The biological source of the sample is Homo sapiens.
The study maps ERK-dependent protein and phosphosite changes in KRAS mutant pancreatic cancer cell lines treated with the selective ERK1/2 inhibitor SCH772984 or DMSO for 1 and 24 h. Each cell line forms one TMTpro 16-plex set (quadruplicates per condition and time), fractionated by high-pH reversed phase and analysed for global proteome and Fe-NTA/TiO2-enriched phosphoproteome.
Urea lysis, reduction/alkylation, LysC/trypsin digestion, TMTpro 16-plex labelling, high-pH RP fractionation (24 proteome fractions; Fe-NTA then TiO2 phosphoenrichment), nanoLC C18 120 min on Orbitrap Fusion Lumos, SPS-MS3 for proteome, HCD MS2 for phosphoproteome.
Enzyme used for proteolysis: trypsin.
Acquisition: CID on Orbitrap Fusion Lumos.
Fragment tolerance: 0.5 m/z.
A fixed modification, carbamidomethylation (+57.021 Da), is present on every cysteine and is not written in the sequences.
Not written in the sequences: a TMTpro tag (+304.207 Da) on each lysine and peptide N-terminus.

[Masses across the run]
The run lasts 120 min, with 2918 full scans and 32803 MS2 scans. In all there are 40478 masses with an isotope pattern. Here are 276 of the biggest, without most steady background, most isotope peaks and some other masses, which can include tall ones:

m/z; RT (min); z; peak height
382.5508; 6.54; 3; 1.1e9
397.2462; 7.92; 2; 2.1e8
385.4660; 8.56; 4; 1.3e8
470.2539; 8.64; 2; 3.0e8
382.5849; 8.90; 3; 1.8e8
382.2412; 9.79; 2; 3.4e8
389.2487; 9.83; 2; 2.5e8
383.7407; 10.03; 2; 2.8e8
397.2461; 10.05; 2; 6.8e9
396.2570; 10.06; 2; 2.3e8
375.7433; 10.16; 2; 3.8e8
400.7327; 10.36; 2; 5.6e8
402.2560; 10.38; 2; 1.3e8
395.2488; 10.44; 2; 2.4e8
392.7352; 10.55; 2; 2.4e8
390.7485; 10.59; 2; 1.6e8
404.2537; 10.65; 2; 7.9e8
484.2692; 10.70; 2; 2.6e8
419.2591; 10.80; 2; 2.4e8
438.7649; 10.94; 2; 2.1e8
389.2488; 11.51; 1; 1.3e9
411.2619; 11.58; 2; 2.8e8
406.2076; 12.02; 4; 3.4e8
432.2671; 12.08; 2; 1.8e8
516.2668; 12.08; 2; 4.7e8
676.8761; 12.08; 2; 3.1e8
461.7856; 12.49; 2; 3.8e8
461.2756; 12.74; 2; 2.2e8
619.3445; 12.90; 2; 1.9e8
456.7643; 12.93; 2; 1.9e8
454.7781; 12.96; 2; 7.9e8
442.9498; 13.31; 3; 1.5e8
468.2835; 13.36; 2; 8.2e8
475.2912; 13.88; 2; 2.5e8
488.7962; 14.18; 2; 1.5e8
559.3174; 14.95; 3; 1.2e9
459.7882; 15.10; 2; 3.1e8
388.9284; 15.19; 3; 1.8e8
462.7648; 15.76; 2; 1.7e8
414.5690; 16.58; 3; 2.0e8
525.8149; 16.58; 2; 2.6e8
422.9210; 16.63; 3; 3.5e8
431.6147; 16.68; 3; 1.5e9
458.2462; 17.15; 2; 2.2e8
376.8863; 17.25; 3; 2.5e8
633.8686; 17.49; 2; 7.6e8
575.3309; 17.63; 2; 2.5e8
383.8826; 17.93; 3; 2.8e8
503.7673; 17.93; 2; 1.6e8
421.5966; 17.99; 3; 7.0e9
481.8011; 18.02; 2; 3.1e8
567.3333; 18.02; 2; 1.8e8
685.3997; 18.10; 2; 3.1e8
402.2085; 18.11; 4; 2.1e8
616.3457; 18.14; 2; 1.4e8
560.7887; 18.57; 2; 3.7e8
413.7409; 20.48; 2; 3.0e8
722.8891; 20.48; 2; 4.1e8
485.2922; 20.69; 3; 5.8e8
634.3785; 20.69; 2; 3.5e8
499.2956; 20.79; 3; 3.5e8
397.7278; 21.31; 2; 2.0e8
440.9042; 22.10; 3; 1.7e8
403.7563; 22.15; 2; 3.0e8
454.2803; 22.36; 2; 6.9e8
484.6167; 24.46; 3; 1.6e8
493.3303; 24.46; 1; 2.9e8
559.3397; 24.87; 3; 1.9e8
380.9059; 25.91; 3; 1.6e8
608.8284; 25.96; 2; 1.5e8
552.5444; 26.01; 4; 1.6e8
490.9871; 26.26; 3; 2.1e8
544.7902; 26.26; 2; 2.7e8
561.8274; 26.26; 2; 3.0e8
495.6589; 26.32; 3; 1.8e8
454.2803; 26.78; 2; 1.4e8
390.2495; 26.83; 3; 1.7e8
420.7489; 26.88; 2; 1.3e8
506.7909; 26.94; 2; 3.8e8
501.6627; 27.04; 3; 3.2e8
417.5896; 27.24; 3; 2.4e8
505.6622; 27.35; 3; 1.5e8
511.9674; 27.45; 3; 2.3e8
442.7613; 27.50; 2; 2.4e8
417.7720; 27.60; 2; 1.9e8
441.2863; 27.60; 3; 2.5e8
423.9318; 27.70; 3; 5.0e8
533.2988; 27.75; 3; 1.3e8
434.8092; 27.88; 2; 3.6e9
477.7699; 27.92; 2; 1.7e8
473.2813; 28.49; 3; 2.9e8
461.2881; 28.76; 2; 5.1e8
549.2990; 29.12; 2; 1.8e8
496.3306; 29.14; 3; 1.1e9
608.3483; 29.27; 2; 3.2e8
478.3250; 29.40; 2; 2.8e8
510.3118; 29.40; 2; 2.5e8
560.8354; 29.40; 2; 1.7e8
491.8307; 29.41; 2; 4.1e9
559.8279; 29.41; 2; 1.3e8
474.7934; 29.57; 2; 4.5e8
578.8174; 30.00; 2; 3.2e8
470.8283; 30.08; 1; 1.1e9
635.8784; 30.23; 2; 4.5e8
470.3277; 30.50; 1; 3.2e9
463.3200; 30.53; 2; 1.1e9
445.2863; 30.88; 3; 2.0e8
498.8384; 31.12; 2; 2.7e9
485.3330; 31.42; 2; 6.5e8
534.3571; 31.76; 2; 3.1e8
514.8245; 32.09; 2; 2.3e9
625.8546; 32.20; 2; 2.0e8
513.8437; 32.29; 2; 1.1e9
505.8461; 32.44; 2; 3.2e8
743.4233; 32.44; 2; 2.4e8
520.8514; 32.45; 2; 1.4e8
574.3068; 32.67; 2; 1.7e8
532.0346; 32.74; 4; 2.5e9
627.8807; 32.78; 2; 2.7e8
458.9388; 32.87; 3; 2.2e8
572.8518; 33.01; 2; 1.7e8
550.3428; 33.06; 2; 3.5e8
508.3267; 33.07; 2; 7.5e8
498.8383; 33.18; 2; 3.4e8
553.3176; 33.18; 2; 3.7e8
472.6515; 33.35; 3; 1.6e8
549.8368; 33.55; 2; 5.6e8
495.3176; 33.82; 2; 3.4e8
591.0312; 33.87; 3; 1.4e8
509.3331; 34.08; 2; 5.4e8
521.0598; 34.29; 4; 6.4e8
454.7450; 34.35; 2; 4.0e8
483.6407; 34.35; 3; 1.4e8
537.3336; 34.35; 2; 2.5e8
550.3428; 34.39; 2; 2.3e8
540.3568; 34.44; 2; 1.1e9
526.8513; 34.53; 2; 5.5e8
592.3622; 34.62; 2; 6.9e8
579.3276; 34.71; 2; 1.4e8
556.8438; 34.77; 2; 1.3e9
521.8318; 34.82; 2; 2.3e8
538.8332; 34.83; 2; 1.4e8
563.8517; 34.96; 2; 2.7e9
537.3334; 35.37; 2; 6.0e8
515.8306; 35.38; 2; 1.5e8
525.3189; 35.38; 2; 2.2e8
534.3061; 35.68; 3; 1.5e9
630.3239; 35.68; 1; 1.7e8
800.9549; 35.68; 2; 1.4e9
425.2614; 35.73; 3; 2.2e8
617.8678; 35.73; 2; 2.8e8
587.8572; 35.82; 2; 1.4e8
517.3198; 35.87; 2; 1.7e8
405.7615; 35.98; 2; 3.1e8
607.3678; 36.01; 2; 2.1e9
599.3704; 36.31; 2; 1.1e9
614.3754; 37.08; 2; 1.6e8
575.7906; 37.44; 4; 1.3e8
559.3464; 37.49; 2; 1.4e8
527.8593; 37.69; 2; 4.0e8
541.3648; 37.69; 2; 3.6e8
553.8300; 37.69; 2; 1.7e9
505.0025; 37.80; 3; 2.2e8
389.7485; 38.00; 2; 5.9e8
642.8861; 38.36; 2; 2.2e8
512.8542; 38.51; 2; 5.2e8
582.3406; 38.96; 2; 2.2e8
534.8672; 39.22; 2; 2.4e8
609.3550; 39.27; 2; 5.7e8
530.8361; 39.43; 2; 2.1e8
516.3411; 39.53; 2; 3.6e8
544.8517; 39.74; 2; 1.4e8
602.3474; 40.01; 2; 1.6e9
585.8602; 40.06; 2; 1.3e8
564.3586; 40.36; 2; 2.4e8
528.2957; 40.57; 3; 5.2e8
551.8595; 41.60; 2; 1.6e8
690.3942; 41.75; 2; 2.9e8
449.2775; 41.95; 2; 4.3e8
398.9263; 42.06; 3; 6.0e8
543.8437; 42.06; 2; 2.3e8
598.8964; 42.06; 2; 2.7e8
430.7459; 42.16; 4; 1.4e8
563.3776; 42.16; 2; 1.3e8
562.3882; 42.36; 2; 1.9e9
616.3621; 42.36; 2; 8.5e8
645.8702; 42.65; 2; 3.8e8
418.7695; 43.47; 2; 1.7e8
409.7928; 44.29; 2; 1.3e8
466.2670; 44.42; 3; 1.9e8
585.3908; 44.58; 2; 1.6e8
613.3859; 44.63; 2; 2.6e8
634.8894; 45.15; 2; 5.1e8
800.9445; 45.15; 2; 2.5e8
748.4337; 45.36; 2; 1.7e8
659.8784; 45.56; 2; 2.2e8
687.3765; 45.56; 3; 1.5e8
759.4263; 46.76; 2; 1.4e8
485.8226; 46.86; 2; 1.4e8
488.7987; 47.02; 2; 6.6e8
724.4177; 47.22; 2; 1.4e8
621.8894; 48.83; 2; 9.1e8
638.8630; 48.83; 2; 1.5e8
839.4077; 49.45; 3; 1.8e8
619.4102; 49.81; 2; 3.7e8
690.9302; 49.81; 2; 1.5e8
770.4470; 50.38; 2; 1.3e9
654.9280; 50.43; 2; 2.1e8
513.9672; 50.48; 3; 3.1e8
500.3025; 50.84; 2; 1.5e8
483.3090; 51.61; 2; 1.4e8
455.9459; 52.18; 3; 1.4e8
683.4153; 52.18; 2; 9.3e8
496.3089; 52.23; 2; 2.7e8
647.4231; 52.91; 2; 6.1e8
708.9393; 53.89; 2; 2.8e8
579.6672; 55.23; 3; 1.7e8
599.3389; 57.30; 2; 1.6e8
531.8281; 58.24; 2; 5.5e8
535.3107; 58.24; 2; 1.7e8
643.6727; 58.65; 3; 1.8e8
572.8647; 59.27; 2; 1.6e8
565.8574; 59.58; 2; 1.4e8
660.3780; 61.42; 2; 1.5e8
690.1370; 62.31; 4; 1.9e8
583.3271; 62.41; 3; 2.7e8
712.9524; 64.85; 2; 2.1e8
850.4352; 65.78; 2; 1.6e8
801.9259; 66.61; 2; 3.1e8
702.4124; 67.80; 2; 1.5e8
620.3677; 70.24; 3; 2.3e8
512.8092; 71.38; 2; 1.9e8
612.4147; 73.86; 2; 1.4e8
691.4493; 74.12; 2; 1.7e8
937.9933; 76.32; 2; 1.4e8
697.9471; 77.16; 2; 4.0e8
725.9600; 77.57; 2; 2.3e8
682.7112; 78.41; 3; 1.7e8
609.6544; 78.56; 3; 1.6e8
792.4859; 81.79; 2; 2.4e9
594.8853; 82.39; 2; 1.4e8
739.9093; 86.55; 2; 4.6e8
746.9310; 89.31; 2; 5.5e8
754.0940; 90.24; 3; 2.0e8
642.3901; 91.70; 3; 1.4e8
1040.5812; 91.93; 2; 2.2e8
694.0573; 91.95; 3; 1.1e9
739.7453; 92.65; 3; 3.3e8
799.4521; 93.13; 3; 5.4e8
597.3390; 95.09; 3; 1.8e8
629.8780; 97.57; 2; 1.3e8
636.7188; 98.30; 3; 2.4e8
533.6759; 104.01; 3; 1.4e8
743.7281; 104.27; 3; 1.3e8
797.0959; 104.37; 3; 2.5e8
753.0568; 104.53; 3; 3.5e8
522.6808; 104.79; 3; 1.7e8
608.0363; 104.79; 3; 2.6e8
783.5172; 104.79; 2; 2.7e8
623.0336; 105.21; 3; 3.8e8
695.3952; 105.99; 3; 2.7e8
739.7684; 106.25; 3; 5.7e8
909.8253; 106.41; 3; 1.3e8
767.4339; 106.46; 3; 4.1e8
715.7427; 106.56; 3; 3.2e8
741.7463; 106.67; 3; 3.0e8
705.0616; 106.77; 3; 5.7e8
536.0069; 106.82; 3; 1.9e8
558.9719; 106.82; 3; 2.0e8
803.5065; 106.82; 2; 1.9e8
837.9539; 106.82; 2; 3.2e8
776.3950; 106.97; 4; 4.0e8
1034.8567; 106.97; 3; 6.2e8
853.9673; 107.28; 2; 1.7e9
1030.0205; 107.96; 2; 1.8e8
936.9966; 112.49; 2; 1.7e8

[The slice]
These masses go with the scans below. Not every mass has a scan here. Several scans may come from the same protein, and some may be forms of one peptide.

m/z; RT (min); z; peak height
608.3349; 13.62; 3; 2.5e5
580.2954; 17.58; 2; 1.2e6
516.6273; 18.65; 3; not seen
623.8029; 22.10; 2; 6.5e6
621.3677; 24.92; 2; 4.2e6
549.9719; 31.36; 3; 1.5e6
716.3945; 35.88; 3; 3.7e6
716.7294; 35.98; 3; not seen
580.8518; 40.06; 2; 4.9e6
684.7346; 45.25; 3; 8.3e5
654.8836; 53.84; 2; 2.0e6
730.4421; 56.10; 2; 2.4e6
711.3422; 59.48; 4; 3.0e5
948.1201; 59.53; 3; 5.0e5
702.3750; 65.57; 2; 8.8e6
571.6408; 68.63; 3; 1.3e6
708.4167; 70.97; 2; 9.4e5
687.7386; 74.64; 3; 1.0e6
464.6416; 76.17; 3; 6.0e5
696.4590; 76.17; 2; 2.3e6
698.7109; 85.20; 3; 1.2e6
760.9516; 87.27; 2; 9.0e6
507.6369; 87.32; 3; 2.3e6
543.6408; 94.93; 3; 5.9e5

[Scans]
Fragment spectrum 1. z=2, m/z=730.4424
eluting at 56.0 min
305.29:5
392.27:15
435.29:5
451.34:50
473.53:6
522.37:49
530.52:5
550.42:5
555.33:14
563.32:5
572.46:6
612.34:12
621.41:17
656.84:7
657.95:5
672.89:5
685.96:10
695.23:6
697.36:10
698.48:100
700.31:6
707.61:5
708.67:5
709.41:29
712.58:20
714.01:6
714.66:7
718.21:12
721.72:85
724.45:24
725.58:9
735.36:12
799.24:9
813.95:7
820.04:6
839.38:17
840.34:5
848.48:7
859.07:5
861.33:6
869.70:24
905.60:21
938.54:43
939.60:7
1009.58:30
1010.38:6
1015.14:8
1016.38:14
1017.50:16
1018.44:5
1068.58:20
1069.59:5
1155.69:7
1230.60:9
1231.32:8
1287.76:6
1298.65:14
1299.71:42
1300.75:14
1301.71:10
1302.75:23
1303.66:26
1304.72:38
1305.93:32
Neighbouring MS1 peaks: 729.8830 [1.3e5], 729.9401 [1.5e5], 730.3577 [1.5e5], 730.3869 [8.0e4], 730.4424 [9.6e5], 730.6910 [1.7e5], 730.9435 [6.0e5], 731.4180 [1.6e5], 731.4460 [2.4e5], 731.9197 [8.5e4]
Plausible peptides:
- SYGLNVAK (prob. 99%)
Protein: DNA mismatch repair protein Msh3 (MSH3, P20585)
Assignments: b1 = 392.27, y1 = 451.34, y2 = 522.37, b2 = 555.33, b3 = 612.34, y3 = 621.41, precursor-H2O^2+ = 721.72, y4 = 735.36, b5 = 839.38, b5 isotope = 840.34, y5 = 848.48, y6 = 905.60, b6 = 938.54, b6 isotope = 939.60, b7 = 1009.58, y7 = 1068.58, y7 isotope = 1069.59

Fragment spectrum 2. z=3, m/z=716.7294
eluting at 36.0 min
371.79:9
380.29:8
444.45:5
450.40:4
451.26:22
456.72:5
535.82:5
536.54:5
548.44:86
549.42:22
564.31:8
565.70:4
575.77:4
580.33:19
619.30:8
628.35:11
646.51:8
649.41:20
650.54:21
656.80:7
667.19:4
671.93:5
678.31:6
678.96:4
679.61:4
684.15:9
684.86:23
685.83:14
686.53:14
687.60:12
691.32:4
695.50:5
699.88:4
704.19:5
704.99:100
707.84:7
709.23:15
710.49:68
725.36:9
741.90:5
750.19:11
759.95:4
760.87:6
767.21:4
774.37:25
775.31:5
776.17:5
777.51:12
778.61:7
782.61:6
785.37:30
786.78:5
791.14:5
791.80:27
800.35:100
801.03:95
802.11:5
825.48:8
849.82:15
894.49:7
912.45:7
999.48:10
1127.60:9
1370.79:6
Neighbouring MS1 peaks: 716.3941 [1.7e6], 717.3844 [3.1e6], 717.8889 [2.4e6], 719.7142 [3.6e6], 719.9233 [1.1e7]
Plausible peptides:
- QGGVQPQAGDGAQTPK selected as M+1 (prob. 99%)
Protein: E3 ubiquitin-protein ligase TRIM56 (TRIM56, Q9BRZ2)
Assignments: y1 = 451.26, b8^2+ = 535.82, y2 = 548.44, y2 isotope = 549.42, b9^2+ = 564.31, b4-H2O = 628.35, y3 = 649.41, b11^2+ = 650.54, y11-H2O^2+ = 678.31, precursor-H2O^3+ = 710.49, b13^2+ = 750.19, b5 = 774.37, b5 isotope = 775.31, y4 = 777.51, y4 isotope = 778.61, b14^2+ = 800.35, y13^2+ = 801.03, b7 = 999.48, b9 = 1127.60, b12 = 1370.79

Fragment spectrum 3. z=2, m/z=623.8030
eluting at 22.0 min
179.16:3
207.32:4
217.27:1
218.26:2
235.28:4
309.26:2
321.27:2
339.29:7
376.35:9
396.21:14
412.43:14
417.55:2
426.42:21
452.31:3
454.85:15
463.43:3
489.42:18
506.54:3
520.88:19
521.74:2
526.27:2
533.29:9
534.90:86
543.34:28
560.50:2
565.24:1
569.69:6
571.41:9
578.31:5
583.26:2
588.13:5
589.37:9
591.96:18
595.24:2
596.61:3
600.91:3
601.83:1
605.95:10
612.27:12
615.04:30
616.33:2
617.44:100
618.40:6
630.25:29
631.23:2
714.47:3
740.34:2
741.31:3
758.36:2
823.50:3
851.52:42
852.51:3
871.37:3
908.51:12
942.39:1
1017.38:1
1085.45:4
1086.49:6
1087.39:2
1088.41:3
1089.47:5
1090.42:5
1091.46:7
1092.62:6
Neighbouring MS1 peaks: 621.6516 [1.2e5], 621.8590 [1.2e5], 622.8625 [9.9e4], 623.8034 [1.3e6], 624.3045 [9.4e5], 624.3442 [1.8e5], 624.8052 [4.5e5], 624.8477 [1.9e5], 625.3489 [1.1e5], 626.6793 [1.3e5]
Plausible peptides:
- ALQPHGCC (prob. 99%)
Protein: Uroporphyrinogen-III synthase (Mgu, P10746)
Assignments: y1 = 179.16, y2 = 339.29, b1 = 376.35, y3 = 396.21, b5^2+ = 426.42, b6^2+ = 454.85, b2 = 489.42, y4 = 533.29, b7^2+ = 534.90, a3 = 589.37, y5-H2O = 612.27, precursor-H2O^2+ = 615.04, b3 = 617.44, b3 isotope = 618.40, y5 = 630.25, y5 isotope = 631.23, b4 = 714.47, y6-NH3 = 741.31, y6 = 758.36, b5 = 851.52, b5 isotope = 852.51, y7 = 871.37, b6 = 908.51

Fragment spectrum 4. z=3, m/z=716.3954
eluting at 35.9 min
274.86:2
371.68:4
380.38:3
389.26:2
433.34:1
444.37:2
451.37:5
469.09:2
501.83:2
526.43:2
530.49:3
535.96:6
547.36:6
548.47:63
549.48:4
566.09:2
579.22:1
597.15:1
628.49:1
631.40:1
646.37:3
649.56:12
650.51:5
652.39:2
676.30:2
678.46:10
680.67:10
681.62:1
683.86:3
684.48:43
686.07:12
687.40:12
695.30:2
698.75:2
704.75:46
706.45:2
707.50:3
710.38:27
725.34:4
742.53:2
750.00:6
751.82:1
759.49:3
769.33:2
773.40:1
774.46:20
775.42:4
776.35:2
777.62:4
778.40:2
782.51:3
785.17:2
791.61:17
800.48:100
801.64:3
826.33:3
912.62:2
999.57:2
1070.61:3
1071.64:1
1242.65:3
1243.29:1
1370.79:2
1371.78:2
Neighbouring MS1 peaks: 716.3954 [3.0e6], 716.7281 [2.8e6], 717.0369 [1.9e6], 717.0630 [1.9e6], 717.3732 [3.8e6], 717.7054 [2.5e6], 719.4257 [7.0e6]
Plausible peptides:
- QGGVQPQAGDGAQTPK (prob. 99%)
Protein: E3 ubiquitin-protein ligase TRIM56 (TRIM56, Q9BRZ2)
Assignments: y1 = 451.37, b8^2+ = 535.96, b3 = 547.36, y2 = 548.47, y2 isotope = 549.48, b4 = 646.37, y3 = 649.56, y11-H2O^2+ = 678.46, b12^2+ = 686.07, y11^2+ = 687.40, precursor-H2O^3+ = 710.38, b13^2+ = 750.00, y4-H2O = 759.49, b5 = 774.46, b5 isotope = 775.42, y4 = 777.62, b14-H2O^2+ = 791.61, b14^2+ = 800.48, b8 = 1070.61, b8 isotope = 1071.64, b10 = 1242.65, b12 = 1370.79, b12 isotope = 1371.78

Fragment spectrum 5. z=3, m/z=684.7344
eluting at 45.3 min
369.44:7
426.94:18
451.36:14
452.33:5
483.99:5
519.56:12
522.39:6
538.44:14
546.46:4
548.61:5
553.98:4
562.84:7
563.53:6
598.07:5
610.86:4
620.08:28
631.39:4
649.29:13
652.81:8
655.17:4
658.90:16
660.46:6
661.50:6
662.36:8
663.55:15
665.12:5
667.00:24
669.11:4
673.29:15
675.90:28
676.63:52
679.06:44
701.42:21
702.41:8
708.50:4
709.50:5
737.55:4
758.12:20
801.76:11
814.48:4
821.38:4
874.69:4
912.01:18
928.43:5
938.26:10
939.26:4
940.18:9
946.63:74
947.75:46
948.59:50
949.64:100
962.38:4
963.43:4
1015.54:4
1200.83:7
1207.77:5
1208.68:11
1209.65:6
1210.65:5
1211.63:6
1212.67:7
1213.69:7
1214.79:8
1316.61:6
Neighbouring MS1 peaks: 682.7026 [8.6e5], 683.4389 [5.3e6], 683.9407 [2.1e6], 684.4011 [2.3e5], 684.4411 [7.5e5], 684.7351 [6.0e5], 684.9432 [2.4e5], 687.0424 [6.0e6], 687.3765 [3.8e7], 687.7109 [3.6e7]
Plausible peptides:
- KDNASNIYSK (prob. 99%)
Protein: Golgin subfamily A member 5 (GOLGA5, Q8TBA6)
Assignments: b1^2+ = 369.44, b2^2+ = 426.94, y1 = 451.36, y1 isotope = 452.33, b3^2+ = 483.99, b4^2+ = 519.56, y2 = 538.44, b5^2+ = 562.84, b6^2+ = 620.08, y9-H2O^2+ = 649.29, b7^2+ = 676.63, precursor-H2O^3+ = 679.06, y3 = 701.42, y3 isotope = 702.41, a1 = 709.50, b1 = 737.55, b8^2+ = 758.12, b9^2+ = 801.76, y4 = 814.48, y5 = 928.43, b3-H2O = 948.59, b3-NH3 = 949.64, y6 = 1015.54, y8 = 1200.83

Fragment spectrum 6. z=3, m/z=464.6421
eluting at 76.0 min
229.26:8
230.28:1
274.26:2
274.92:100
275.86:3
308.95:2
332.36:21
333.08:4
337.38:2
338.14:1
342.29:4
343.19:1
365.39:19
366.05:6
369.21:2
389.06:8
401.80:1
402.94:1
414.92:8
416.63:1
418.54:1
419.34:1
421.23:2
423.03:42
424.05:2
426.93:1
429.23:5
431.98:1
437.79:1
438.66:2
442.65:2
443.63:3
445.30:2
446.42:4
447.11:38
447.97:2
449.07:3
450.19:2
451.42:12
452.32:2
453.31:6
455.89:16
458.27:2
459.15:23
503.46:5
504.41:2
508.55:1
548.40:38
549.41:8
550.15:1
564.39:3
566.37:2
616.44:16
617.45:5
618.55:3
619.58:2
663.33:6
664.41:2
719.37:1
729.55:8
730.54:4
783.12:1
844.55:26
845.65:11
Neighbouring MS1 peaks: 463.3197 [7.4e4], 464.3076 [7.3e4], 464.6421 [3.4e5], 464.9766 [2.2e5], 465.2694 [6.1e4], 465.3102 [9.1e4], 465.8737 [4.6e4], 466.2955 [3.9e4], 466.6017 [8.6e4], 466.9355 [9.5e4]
Plausible peptides:
- VVILDPK (prob. 55%)
- VVLLDPK (prob. 40%)
I/L variants: identical fragment masses.
Protein: E3 ubiquitin-protein ligase TRIM56 (TRIM56, Q9BRZ2) (or a close relative)
Assignments (top candidate): y2^2+ = 274.92, y3^2+ = 332.36, b4^2+ = 365.39, b5^2+ = 423.03, y1 = 451.42, y1 isotope = 452.32, b2 = 503.46, b2 isotope = 504.41, y2 = 548.40, y2 isotope = 549.41, b3 = 616.44, b3 isotope = 617.45, y3 = 663.33, y3 isotope = 664.41, b4 = 729.55, b4 isotope = 730.54, b5 = 844.55, b5 isotope = 845.65

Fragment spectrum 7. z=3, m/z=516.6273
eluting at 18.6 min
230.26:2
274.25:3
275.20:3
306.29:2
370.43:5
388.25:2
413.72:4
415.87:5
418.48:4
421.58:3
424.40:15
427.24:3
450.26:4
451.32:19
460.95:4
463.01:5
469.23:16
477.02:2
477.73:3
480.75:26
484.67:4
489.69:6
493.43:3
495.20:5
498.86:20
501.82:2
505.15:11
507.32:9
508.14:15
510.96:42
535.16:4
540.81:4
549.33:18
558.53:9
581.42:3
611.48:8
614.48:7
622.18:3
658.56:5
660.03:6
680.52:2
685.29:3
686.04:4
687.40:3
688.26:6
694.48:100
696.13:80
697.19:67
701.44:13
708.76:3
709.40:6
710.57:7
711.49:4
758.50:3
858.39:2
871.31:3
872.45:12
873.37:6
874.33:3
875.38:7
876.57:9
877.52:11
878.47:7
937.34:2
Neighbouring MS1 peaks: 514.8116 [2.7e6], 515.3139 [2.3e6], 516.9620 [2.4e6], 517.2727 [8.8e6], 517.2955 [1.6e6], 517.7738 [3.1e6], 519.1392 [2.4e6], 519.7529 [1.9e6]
Plausible peptides:
- REQESYK (prob. 90%)
Protein: Golgin subfamily A member 5 (GOLGA5, Q8TBA6)
Assignments: b4^2+ = 424.40, y1 = 451.32, precursor-H2O^3+ = 510.96, b6^2+ = 549.33, y2 = 614.48, y3 = 701.44

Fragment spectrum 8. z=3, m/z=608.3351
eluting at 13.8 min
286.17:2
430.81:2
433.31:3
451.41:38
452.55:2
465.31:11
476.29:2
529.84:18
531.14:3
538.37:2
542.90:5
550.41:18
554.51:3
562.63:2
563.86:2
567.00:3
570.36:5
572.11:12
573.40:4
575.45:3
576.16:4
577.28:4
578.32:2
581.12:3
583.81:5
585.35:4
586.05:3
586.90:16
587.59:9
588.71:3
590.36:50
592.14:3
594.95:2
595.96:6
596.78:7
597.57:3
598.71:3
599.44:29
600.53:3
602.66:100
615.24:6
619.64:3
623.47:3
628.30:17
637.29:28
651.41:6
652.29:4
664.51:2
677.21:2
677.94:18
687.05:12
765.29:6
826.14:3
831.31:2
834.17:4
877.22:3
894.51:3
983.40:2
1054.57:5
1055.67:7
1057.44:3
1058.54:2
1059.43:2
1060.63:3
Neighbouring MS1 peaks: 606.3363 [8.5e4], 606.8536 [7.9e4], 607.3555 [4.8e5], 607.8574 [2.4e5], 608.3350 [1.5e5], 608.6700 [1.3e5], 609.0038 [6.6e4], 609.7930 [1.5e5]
Plausible peptides:
- QHSSGQENTVK (prob. 99%)
Protein: Zinc finger protein Rlf (RLF, Q13129)
Assignments: y1 = 451.41, y1 isotope = 452.55, b6^2+ = 465.31, b7^2+ = 529.84, y2 = 550.41, b2 = 570.36, y8^2+ = 583.81, b8^2+ = 586.90, precursor-H2O^3+ = 602.66, b9-H2O^2+ = 628.30, b9^2+ = 637.29, y3 = 651.41, b10-H2O^2+ = 677.94, b10^2+ or y10-H2O^2+ = 687.05, y5 = 894.51

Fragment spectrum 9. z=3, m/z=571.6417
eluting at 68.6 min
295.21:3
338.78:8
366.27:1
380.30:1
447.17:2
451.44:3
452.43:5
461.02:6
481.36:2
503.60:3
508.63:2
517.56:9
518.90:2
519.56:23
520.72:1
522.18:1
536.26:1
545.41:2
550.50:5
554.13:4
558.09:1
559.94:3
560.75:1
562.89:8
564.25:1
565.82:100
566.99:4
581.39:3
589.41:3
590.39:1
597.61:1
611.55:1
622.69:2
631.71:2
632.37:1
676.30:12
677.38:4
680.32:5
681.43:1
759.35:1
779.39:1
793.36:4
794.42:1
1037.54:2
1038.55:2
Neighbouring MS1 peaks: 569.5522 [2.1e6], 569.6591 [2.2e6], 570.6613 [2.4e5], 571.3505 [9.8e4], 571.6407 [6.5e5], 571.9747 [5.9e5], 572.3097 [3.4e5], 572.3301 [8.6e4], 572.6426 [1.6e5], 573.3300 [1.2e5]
Plausible peptides:
- FHSPFIVENYR (prob. 99%)
Protein: DNA mismatch repair protein Msh3 (MSH3, P20585)
Assignments: b2^2+ = 295.21, b3^2+ = 338.78, b5^2+ = 461.02, b6^2+ = 517.56, y8^2+ = 519.56, y9^2+ = 562.89, precursor-H2O^3+ = 565.82, y4 = 581.39, b2 = 589.41, b2 isotope = 590.39, b3 = 676.30, b3 isotope = 677.38, y5 = 680.32, y5 isotope = 681.43, y6 = 793.36, y6 isotope = 794.42, y8 = 1037.54

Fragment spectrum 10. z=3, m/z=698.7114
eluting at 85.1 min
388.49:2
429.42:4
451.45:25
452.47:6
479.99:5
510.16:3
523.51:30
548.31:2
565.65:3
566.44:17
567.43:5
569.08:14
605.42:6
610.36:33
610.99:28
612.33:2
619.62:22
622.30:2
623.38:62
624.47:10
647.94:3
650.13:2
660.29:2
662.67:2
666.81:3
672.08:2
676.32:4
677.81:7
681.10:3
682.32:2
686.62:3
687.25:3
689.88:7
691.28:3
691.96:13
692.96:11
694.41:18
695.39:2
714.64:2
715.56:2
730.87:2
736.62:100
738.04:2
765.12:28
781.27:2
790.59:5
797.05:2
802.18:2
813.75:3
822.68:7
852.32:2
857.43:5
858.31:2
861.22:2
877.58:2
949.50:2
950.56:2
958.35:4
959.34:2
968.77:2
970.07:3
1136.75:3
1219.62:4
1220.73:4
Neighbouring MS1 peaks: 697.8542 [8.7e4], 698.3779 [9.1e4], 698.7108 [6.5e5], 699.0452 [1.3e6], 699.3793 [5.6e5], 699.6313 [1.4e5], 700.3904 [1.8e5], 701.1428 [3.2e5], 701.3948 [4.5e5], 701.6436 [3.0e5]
Plausible peptides:
- FAPGLSCVTYAGDK (prob. 99%)
Protein: Chromodomain-helicase-DNA-binding protein 1-like (CHD1L, Q86WJ1)
Assignments: y5^2+ = 429.42, y1 = 451.45, y6^2+ = 479.99, b2 = 523.51, y2 = 566.44, y2 isotope = 567.43, b8^2+ = 569.08, y3-H2O = 605.42, b9-H2O^2+ = 610.36, b9^2+ = 619.62, y3 = 623.38, y3 isotope = 624.47, b10-H2O^2+ = 691.96, y4 = 694.41, y4 isotope = 695.39, b11^2+ = 736.62, y11^2+ = 738.04, b12^2+ = 765.12, b5 = 790.59, y5 = 857.43, y5 isotope = 858.31, b6 = 877.58, b8 = 1136.75

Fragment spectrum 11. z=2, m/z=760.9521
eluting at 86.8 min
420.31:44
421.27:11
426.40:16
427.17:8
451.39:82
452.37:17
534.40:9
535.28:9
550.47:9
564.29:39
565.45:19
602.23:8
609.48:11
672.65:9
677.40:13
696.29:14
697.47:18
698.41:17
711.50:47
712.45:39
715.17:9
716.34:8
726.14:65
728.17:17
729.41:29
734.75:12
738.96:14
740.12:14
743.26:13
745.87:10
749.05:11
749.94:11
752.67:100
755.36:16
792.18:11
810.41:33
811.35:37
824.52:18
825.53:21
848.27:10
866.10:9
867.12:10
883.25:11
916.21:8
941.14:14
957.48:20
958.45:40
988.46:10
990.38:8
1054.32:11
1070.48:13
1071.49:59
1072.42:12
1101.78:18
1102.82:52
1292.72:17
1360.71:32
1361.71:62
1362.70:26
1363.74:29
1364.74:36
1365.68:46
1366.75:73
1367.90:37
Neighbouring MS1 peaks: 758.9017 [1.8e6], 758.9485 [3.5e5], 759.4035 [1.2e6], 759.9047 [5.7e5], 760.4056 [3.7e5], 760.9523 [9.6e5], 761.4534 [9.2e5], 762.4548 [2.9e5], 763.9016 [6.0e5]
Plausible peptides:
- DNYLFLK (prob. 99%)
Protein: Protein-arginine deiminase type-2 (PADI2, Q9Y2J8)
Assignments: b1 = 420.31, b1 isotope = 421.27, y1 = 451.39, y1 isotope = 452.37, b2 = 534.40, y2 = 564.29, y2 isotope = 565.45, b3 = 697.47, y3 = 711.50, b4 = 810.41, y4 = 824.52, b5 = 957.48, b6 = 1070.48, y6 = 1101.78

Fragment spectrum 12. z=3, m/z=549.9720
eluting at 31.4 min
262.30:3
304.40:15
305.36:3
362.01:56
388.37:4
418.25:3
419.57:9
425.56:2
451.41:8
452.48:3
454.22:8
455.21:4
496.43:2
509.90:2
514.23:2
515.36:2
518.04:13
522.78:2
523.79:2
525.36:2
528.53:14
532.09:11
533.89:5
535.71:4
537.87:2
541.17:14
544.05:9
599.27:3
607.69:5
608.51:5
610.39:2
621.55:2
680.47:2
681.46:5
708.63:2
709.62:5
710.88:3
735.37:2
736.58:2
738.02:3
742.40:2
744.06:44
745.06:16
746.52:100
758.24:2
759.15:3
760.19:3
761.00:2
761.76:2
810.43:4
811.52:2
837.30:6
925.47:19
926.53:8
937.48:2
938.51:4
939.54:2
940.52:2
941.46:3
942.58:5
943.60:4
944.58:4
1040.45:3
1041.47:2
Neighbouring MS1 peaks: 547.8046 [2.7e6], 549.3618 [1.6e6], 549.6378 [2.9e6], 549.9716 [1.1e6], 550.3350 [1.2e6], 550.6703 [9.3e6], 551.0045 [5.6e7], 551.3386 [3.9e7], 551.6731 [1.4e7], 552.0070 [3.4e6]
Plausible peptides:
- TGFAEDDRK selected as M+1 (prob. 99%)
Protein: Uncharacterized protein KIAA1671 (KIAA1671, Q9BY89)
Assignments: y2^2+ = 304.40, y3^2+ = 362.01, y4^2+ = 419.57, y1 = 451.41, y1 isotope = 452.48, b6-H2O^2+ = 454.22, precursor-H2O^3+ = 544.05, b3 = 610.39, b4 = 681.46, b5 = 810.43, b5 isotope = 811.52, b6 = 925.47, b6 isotope = 926.53, b7 = 1040.45, b7 isotope = 1041.47

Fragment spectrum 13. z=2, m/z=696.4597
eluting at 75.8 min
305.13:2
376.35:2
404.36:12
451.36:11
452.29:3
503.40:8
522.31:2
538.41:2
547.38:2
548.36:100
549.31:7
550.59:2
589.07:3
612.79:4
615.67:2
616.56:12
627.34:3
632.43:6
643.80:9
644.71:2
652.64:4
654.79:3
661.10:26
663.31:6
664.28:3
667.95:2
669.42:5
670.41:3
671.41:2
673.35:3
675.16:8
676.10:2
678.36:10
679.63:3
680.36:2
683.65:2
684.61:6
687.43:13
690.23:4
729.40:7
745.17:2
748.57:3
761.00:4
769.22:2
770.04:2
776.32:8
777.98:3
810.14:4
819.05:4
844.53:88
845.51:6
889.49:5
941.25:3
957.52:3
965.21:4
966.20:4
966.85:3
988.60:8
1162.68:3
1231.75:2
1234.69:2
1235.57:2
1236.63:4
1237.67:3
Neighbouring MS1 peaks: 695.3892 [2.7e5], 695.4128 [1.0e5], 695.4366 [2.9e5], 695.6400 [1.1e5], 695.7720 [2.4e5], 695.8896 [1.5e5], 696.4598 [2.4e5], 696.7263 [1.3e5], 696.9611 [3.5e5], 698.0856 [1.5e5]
Plausible peptides:
- VVILDPK (prob. 55%)
- VVLLDPK (prob. 45%)
I/L variants: identical fragment masses.
Protein: E3 ubiquitin-protein ligase TRIM56 (TRIM56, Q9BRZ2) (or a close relative)
Assignments (top candidate): a1 = 376.35, b1 = 404.36, y1 = 451.36, y1 isotope = 452.29, b2 = 503.40, y2 = 548.36, y2 isotope = 549.31, b3 = 616.56, y3 = 663.31, precursor-H2O^2+ = 687.43, b4 = 729.40, y4 = 776.32, b5 = 844.53, b5 isotope = 845.51, y5 = 889.49, y6 = 988.60

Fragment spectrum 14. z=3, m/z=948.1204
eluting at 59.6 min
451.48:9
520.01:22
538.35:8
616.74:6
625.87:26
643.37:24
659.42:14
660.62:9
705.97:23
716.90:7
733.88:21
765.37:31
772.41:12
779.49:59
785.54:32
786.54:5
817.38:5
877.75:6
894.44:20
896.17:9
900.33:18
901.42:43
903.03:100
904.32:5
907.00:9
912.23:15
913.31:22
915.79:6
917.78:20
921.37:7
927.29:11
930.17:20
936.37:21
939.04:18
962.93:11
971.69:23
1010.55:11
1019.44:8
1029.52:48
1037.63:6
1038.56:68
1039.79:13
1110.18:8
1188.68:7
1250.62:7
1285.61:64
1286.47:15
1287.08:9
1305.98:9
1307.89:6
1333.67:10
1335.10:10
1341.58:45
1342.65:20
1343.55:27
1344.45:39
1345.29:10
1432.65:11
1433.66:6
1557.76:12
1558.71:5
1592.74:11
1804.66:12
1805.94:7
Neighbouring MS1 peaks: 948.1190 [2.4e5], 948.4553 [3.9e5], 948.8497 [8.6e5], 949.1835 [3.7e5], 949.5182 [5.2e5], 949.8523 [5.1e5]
Plausible peptides:
- TGPVLEHPDCFPCQDCSSK (prob. 99%)
Protein: Hepatocyte growth factor receptor (MET, P08581)
Assignments: y1 or b6^2+ = 451.48, b7^2+ = 520.01, y2 = 538.35, b9-H2O^2+ = 616.74, b9^2+ = 625.87, y8^2+ = 643.37, b4 = 659.42, b10^2+ = 705.97, y9^2+ = 716.90, b5 = 772.41, b11^2+ = 779.49, y4 = 785.54, y4 isotope = 786.54, y5 = 900.33, b6 = 901.42, y12^2+ = 903.03, y13^2+ = 971.69, y6-H2O or a7 = 1010.55, b15^2+ = 1029.52, b7 = 1038.56, y7 = 1188.68, b9 = 1250.62, y8 = 1285.61, y8 isotope = 1286.47, y9 = 1432.65, y9 isotope = 1433.66, b11 = 1557.76, b11 isotope = 1558.71, y10 = 1592.74, y12 = 1804.66

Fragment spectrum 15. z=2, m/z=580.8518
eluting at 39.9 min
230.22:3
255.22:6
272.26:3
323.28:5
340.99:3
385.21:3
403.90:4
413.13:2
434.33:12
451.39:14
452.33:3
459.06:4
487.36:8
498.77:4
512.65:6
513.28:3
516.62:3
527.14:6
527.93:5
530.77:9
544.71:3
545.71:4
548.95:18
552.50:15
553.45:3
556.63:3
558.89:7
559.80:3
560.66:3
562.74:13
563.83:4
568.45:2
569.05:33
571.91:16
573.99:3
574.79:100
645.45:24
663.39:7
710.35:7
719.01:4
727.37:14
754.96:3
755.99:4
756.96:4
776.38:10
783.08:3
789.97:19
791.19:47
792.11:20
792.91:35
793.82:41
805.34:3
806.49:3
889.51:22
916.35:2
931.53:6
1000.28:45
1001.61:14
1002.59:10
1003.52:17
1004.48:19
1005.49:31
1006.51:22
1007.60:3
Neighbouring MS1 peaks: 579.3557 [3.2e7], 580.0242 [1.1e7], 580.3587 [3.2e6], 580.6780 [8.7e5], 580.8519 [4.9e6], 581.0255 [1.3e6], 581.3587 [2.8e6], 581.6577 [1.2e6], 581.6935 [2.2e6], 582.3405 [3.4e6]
Plausible peptides:
- ETQILPR (prob. 85%)
- another sequence or form (prob. 15%)
Protein: Intermembrane lipid transfer protein VPS13C (VPS13C, Q709C8)
Assignments: y2 = 272.26, y3 = 385.21, b1 = 434.33, precursor-H2O^2+ = 571.91, b3-H2O = 645.45, b3 = 663.39, y6-NH3 = 710.35, y6 = 727.37, b4 = 776.38, b5 = 889.51

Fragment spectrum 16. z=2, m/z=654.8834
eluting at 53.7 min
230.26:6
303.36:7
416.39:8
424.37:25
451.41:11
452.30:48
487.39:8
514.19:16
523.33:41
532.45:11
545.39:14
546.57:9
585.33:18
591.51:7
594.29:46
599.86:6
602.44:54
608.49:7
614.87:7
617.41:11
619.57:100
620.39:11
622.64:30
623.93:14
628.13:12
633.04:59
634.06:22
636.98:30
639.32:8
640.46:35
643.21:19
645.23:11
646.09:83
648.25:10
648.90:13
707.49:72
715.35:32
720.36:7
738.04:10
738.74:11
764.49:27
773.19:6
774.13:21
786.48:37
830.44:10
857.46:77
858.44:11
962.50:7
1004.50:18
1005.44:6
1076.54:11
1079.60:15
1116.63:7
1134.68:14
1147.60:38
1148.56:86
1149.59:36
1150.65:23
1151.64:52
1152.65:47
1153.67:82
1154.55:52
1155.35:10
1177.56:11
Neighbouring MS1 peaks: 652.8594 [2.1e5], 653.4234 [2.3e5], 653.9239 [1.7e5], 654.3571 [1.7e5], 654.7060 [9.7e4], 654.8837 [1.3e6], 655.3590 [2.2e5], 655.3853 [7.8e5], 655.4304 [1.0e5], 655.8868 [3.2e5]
Plausible peptides:
- FAAIGPTTAR (prob. 99%)
Protein: Uroporphyrinogen-III synthase (Mgu, P10746)
Assignments: a1 = 424.37, b1 = 452.30, b2 = 523.33, y5 = 545.39, y6-NH3 = 585.33, b3 = 594.29, y6 = 602.44, precursor-H2O^2+ = 646.09, b4 = 707.49, y7 = 715.35, b5 = 764.49, y8 = 786.48, y9 = 857.46, y9 isotope = 858.44, b7 = 962.50, b9-H2O = 1116.63, b9 = 1134.68

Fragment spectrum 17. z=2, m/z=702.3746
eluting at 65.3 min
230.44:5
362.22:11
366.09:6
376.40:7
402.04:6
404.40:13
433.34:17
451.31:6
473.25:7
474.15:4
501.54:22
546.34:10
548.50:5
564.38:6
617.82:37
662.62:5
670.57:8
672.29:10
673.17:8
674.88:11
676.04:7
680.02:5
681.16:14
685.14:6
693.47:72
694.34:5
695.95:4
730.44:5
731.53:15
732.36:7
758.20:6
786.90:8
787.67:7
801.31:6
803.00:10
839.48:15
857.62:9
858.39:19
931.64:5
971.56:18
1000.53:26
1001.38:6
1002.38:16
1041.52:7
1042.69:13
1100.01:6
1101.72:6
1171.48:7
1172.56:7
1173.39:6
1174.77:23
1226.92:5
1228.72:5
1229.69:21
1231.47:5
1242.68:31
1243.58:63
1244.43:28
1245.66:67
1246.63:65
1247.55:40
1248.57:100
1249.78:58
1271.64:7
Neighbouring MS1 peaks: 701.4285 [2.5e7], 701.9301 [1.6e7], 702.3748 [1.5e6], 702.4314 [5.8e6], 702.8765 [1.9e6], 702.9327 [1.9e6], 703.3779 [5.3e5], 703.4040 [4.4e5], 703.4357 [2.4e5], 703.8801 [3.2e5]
Plausible peptides:
- VCFQYLNR (prob. 90%)
Protein: Protein-arginine deiminase type-2 (PADI2, Q9Y2J8)
Assignments: a1 = 376.40, b1 = 404.40, b2-H2O = 546.34, b2 = 564.38, b4 = 839.48, y7 = 1000.53, y7 isotope = 1001.38, b7 = 1229.69

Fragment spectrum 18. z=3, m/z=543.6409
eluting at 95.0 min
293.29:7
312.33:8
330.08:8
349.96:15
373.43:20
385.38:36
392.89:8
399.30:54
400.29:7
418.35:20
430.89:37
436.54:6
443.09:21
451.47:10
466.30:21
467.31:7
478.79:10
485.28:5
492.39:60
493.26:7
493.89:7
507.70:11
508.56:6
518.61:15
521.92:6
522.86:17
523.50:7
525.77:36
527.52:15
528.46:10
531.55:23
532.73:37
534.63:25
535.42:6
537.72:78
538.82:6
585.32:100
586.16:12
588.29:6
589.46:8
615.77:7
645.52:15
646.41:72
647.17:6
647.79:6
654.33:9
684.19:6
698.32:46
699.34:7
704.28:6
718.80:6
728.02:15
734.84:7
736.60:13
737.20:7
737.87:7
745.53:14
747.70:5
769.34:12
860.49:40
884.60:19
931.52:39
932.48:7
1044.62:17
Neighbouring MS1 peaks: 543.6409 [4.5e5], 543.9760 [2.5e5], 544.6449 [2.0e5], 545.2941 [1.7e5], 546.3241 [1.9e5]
Plausible peptides:
- IIDVDALWSHR (prob. 99%)
Protein: Uncharacterized protein KIAA1671 (KIAA1671, Q9BY89)
Assignments: y4^2+ = 293.29, y2 = 312.33, y5^2+ = 349.96, b4^2+ = 373.43, y6^2+ = 385.38, y3 = 399.30, y3 isotope = 400.29, b1 = 418.35, b5^2+ = 430.89, y7^2+ = 443.09, b6^2+ = 466.30, y8^2+ = 492.39, b7^2+ = 522.86, precursor-H2O^3+ = 537.72, y4 = 585.32, y4 isotope = 586.16, b8^2+ = 615.77, b3 = 646.41, y5 = 698.32, y5 isotope = 699.34, b10^2+ = 728.02, b4 = 745.53, y6 = 769.34, b5 = 860.49, b6 = 931.52, b6 isotope = 932.48, b7 = 1044.62

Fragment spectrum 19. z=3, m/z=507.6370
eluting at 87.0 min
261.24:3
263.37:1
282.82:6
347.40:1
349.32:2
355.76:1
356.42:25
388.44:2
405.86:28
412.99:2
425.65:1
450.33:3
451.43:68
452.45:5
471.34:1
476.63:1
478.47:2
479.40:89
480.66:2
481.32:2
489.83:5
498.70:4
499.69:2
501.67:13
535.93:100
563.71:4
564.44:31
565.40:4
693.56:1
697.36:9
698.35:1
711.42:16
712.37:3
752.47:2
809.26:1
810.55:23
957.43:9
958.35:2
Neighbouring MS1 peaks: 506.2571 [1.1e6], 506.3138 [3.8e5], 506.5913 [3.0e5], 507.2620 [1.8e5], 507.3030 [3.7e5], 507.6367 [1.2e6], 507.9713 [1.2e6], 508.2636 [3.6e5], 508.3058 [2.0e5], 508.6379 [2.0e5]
Same neutral mass as scan 11, in a different charge state and at about the same time. Recurring here: that scan's b3, b4, b5, y1, y2 and y3.
Plausible peptides:
- DNYLFLK (prob. 99%)
Protein: Protein-arginine deiminase type-2 (PADI2, Q9Y2J8)
Assignments: y2^2+ = 282.82, y3^2+ = 356.42, b4^2+ = 405.86, y4^2+ = 412.99, y1 = 451.43, y1 isotope = 452.45, b5^2+ = 479.40, precursor-H2O^3+ = 501.67, b6^2+ = 535.93, y2 = 564.44, y2 isotope = 565.40, b3 = 697.36, b3 isotope = 698.35, y3 = 711.42, y3 isotope = 712.37, b4 = 810.55, b5 = 957.43, b5 isotope = 958.35

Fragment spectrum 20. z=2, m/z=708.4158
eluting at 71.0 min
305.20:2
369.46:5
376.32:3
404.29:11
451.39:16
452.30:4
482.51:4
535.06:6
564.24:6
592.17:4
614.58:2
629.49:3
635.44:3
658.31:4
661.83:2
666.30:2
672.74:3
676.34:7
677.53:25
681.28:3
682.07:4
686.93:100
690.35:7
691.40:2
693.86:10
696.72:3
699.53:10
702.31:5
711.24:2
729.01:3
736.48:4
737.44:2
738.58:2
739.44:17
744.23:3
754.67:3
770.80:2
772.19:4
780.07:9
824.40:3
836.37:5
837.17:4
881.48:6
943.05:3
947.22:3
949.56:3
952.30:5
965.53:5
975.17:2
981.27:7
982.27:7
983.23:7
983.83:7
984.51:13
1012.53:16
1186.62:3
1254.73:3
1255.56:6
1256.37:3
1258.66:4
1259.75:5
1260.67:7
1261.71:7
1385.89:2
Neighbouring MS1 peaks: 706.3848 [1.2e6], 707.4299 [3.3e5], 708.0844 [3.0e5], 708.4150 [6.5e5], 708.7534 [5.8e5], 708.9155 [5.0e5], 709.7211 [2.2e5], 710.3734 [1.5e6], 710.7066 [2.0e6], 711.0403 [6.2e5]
Plausible peptides:
- VMGFPEK (prob. 99%)
Protein: Intermembrane lipid transfer protein VPS13C (VPS13C, Q709C8)
Assignments: a1 = 376.32, b1 = 404.29, y1 = 451.39, y1 isotope = 452.30, y3 = 677.53, precursor-H2O^2+ = 699.53, b4 = 739.44, y4 = 824.40, y5 = 881.48, b6 = 965.53, y6 = 1012.53

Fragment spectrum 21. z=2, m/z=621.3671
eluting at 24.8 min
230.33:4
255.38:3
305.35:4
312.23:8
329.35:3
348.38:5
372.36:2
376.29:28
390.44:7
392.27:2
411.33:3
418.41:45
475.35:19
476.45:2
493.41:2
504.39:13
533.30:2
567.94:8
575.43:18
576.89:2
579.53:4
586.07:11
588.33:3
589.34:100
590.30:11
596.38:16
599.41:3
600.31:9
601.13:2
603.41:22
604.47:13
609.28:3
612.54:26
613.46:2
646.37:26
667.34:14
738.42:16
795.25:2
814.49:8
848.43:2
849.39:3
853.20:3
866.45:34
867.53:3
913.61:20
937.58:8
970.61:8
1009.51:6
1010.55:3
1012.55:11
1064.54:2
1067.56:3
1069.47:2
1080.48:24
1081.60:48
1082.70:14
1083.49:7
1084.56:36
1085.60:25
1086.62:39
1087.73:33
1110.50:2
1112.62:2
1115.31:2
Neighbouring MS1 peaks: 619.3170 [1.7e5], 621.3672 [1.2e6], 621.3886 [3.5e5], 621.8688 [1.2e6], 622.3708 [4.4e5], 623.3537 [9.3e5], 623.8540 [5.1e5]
Plausible peptides:
- AQAAPAVGPR (prob. 99%)
Protein: Non-structural maintenance of chromosomes element 3 homolog (NSMCE3, Q96MG7)
Assignments: y3-NH3 = 312.23, y3 = 329.35, a1 = 348.38, b1 = 376.29, y4-NH3 = 411.33, b2 = 504.39, b3 = 575.43, y6 = 596.38, precursor-H2O^2+ = 612.54, b4 = 646.37, y7 = 667.34, y8 = 738.42, b6 = 814.49, y9-NH3 = 849.39, y9 = 866.45, y9 isotope = 867.53, b7 = 913.61, b8 = 970.61, b9 = 1067.56

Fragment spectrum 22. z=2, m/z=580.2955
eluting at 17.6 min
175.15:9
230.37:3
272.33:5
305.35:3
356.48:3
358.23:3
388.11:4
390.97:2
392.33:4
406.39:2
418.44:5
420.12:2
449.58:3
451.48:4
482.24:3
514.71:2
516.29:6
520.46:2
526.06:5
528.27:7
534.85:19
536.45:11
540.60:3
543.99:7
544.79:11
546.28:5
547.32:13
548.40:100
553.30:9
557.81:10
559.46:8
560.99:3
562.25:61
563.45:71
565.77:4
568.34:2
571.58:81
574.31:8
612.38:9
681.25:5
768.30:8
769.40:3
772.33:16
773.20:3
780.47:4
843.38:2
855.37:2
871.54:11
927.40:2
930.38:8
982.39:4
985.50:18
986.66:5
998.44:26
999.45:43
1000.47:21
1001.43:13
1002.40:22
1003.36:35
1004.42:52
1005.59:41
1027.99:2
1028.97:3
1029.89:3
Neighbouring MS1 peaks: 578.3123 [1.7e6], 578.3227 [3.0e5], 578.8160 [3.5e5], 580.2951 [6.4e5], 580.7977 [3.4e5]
Plausible peptides:
- SGYCVNR (prob. 98%)
Protein: Snurportin-1 (SNUPN, O95149)
Assignments: y1 = 175.15, y3 = 388.11, b1 = 392.33, y4 = 548.40, precursor-H2O^2+ = 571.58, b3 = 612.38, y6 = 768.30, y6 isotope = 769.40, b4 = 772.33, b4 isotope = 773.20, b5 = 871.54, b6 = 985.50, b6 isotope = 986.66

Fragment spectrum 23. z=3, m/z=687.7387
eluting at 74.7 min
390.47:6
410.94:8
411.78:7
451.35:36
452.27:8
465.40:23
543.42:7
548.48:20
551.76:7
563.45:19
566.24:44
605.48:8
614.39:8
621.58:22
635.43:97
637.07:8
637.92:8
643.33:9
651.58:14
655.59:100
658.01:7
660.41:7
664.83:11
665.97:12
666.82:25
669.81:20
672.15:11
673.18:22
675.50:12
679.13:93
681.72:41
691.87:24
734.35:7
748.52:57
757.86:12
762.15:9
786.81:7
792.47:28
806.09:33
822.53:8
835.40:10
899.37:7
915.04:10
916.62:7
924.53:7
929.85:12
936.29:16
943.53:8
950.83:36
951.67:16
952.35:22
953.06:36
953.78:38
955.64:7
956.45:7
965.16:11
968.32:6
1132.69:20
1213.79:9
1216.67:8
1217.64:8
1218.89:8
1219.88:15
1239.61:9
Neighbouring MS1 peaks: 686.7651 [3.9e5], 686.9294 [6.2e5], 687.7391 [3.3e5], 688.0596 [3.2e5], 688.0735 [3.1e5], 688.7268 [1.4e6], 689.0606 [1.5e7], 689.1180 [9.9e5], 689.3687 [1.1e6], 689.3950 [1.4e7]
Plausible peptides:
- AIVSCTPVHLIDK (prob. 99%)
Protein: Ras-related protein Rab-40C (RAB40C, Q96S21)
Assignments: y1 = 451.35, y1 isotope = 452.27, y5^2+ = 465.40, y7^2+ = 563.45, y2 = 566.24, b9^2+ = 635.43, b4 = 675.50, y3 = 679.13, precursor-H2O^3+ = 681.72, b10^2+ = 691.87, b11^2+ = 748.52, y11^2+ = 786.81, y4 = 792.47, b12^2+ = 806.09, b5 = 835.40, b6 = 936.29, b8 = 1132.69

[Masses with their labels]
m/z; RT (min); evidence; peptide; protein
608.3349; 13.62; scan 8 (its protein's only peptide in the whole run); QHSSGQENTVK; RLF (rests on one peptide)
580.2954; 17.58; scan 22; SGYCVNR; SNUPN
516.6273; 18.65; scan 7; REQESYK; GOLGA5
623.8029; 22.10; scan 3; ALQPHGCC; Mgu
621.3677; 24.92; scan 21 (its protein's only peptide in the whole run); AQAAPAVGPR; NSMCE3 (rests on one peptide)
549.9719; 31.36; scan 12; TGFAEDDRK selected as M+1; KIAA1671
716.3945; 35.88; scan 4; QGGVQPQAGDGAQTPK; TRIM56
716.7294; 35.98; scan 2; QGGVQPQAGDGAQTPK selected as M+1; TRIM56
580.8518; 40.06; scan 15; ETQILPR; VPS13C
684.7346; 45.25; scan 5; KDNASNIYSK; GOLGA5
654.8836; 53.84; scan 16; FAAIGPTTAR; Mgu
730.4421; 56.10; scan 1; SYGLNVAK; MSH3
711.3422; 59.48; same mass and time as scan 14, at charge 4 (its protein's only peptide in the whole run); TGPVLEHPDCFPCQDCSSK; MET (rests on one peptide)
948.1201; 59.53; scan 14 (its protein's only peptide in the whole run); TGPVLEHPDCFPCQDCSSK; MET (rests on one peptide)
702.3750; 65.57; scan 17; VCFQYLNR; PADI2
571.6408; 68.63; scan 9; FHSPFIVENYR; MSH3
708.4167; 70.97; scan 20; VMGFPEK; VPS13C
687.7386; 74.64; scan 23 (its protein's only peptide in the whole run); AIVSCTPVHLIDK; RAB40C (rests on one peptide)
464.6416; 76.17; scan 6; VVILDPK (I or L uncertain); TRIM56 (or a close relative)
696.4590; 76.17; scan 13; VVILDPK (I or L uncertain); TRIM56 (or a close relative)
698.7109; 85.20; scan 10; FAPGLSCVTYAGDK; CHD1L
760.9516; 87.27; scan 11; DNYLFLK; PADI2
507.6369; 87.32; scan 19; DNYLFLK; PADI2
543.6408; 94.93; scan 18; IIDVDALWSHR; KIAA1671

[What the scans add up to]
- Scans 1 and 9: 2 peptides of DNA mismatch repair protein Msh3 (MSH3, P20585). These scans cover residues 780-790 and 1067-1074 of its 1137 residues.
- Scans 2, 4, 6 and 13: 2 peptides of E3 ubiquitin-protein ligase TRIM56 (TRIM56, Q9BRZ2). These scans cover residues 405-420 and 702-708 of its 755 residues. 1 of the peptides could also come from a close relative.
- Scans 3 and 16: 2 peptides of Uroporphyrinogen-III synthase (Mgu, P10746). These scans cover residues 221-230 and 258-265 of its 265 residues.
- Scans 5 and 7: 2 peptides of Golgin subfamily A member 5 (GOLGA5, Q8TBA6). These scans cover residues 29-38 and 363-369 of its 731 residues.
- Scans 11, 17 and 19: 2 peptides of Protein-arginine deiminase type-2 (PADI2, Q9Y2J8). These scans cover residues 316-322 and 337-344 of its 665 residues.
- Scans 12 and 18: 2 peptides of Uncharacterized protein KIAA1671 (KIAA1671, Q9BY89). These scans cover residues 1124-1134 and 1322-1330 of its 1806 residues.
- Scans 15 and 20: 2 peptides of Intermembrane lipid transfer protein VPS13C (VPS13C, Q709C8). These scans cover residues 2078-2084 and 2444-2450 of its 3753 residues.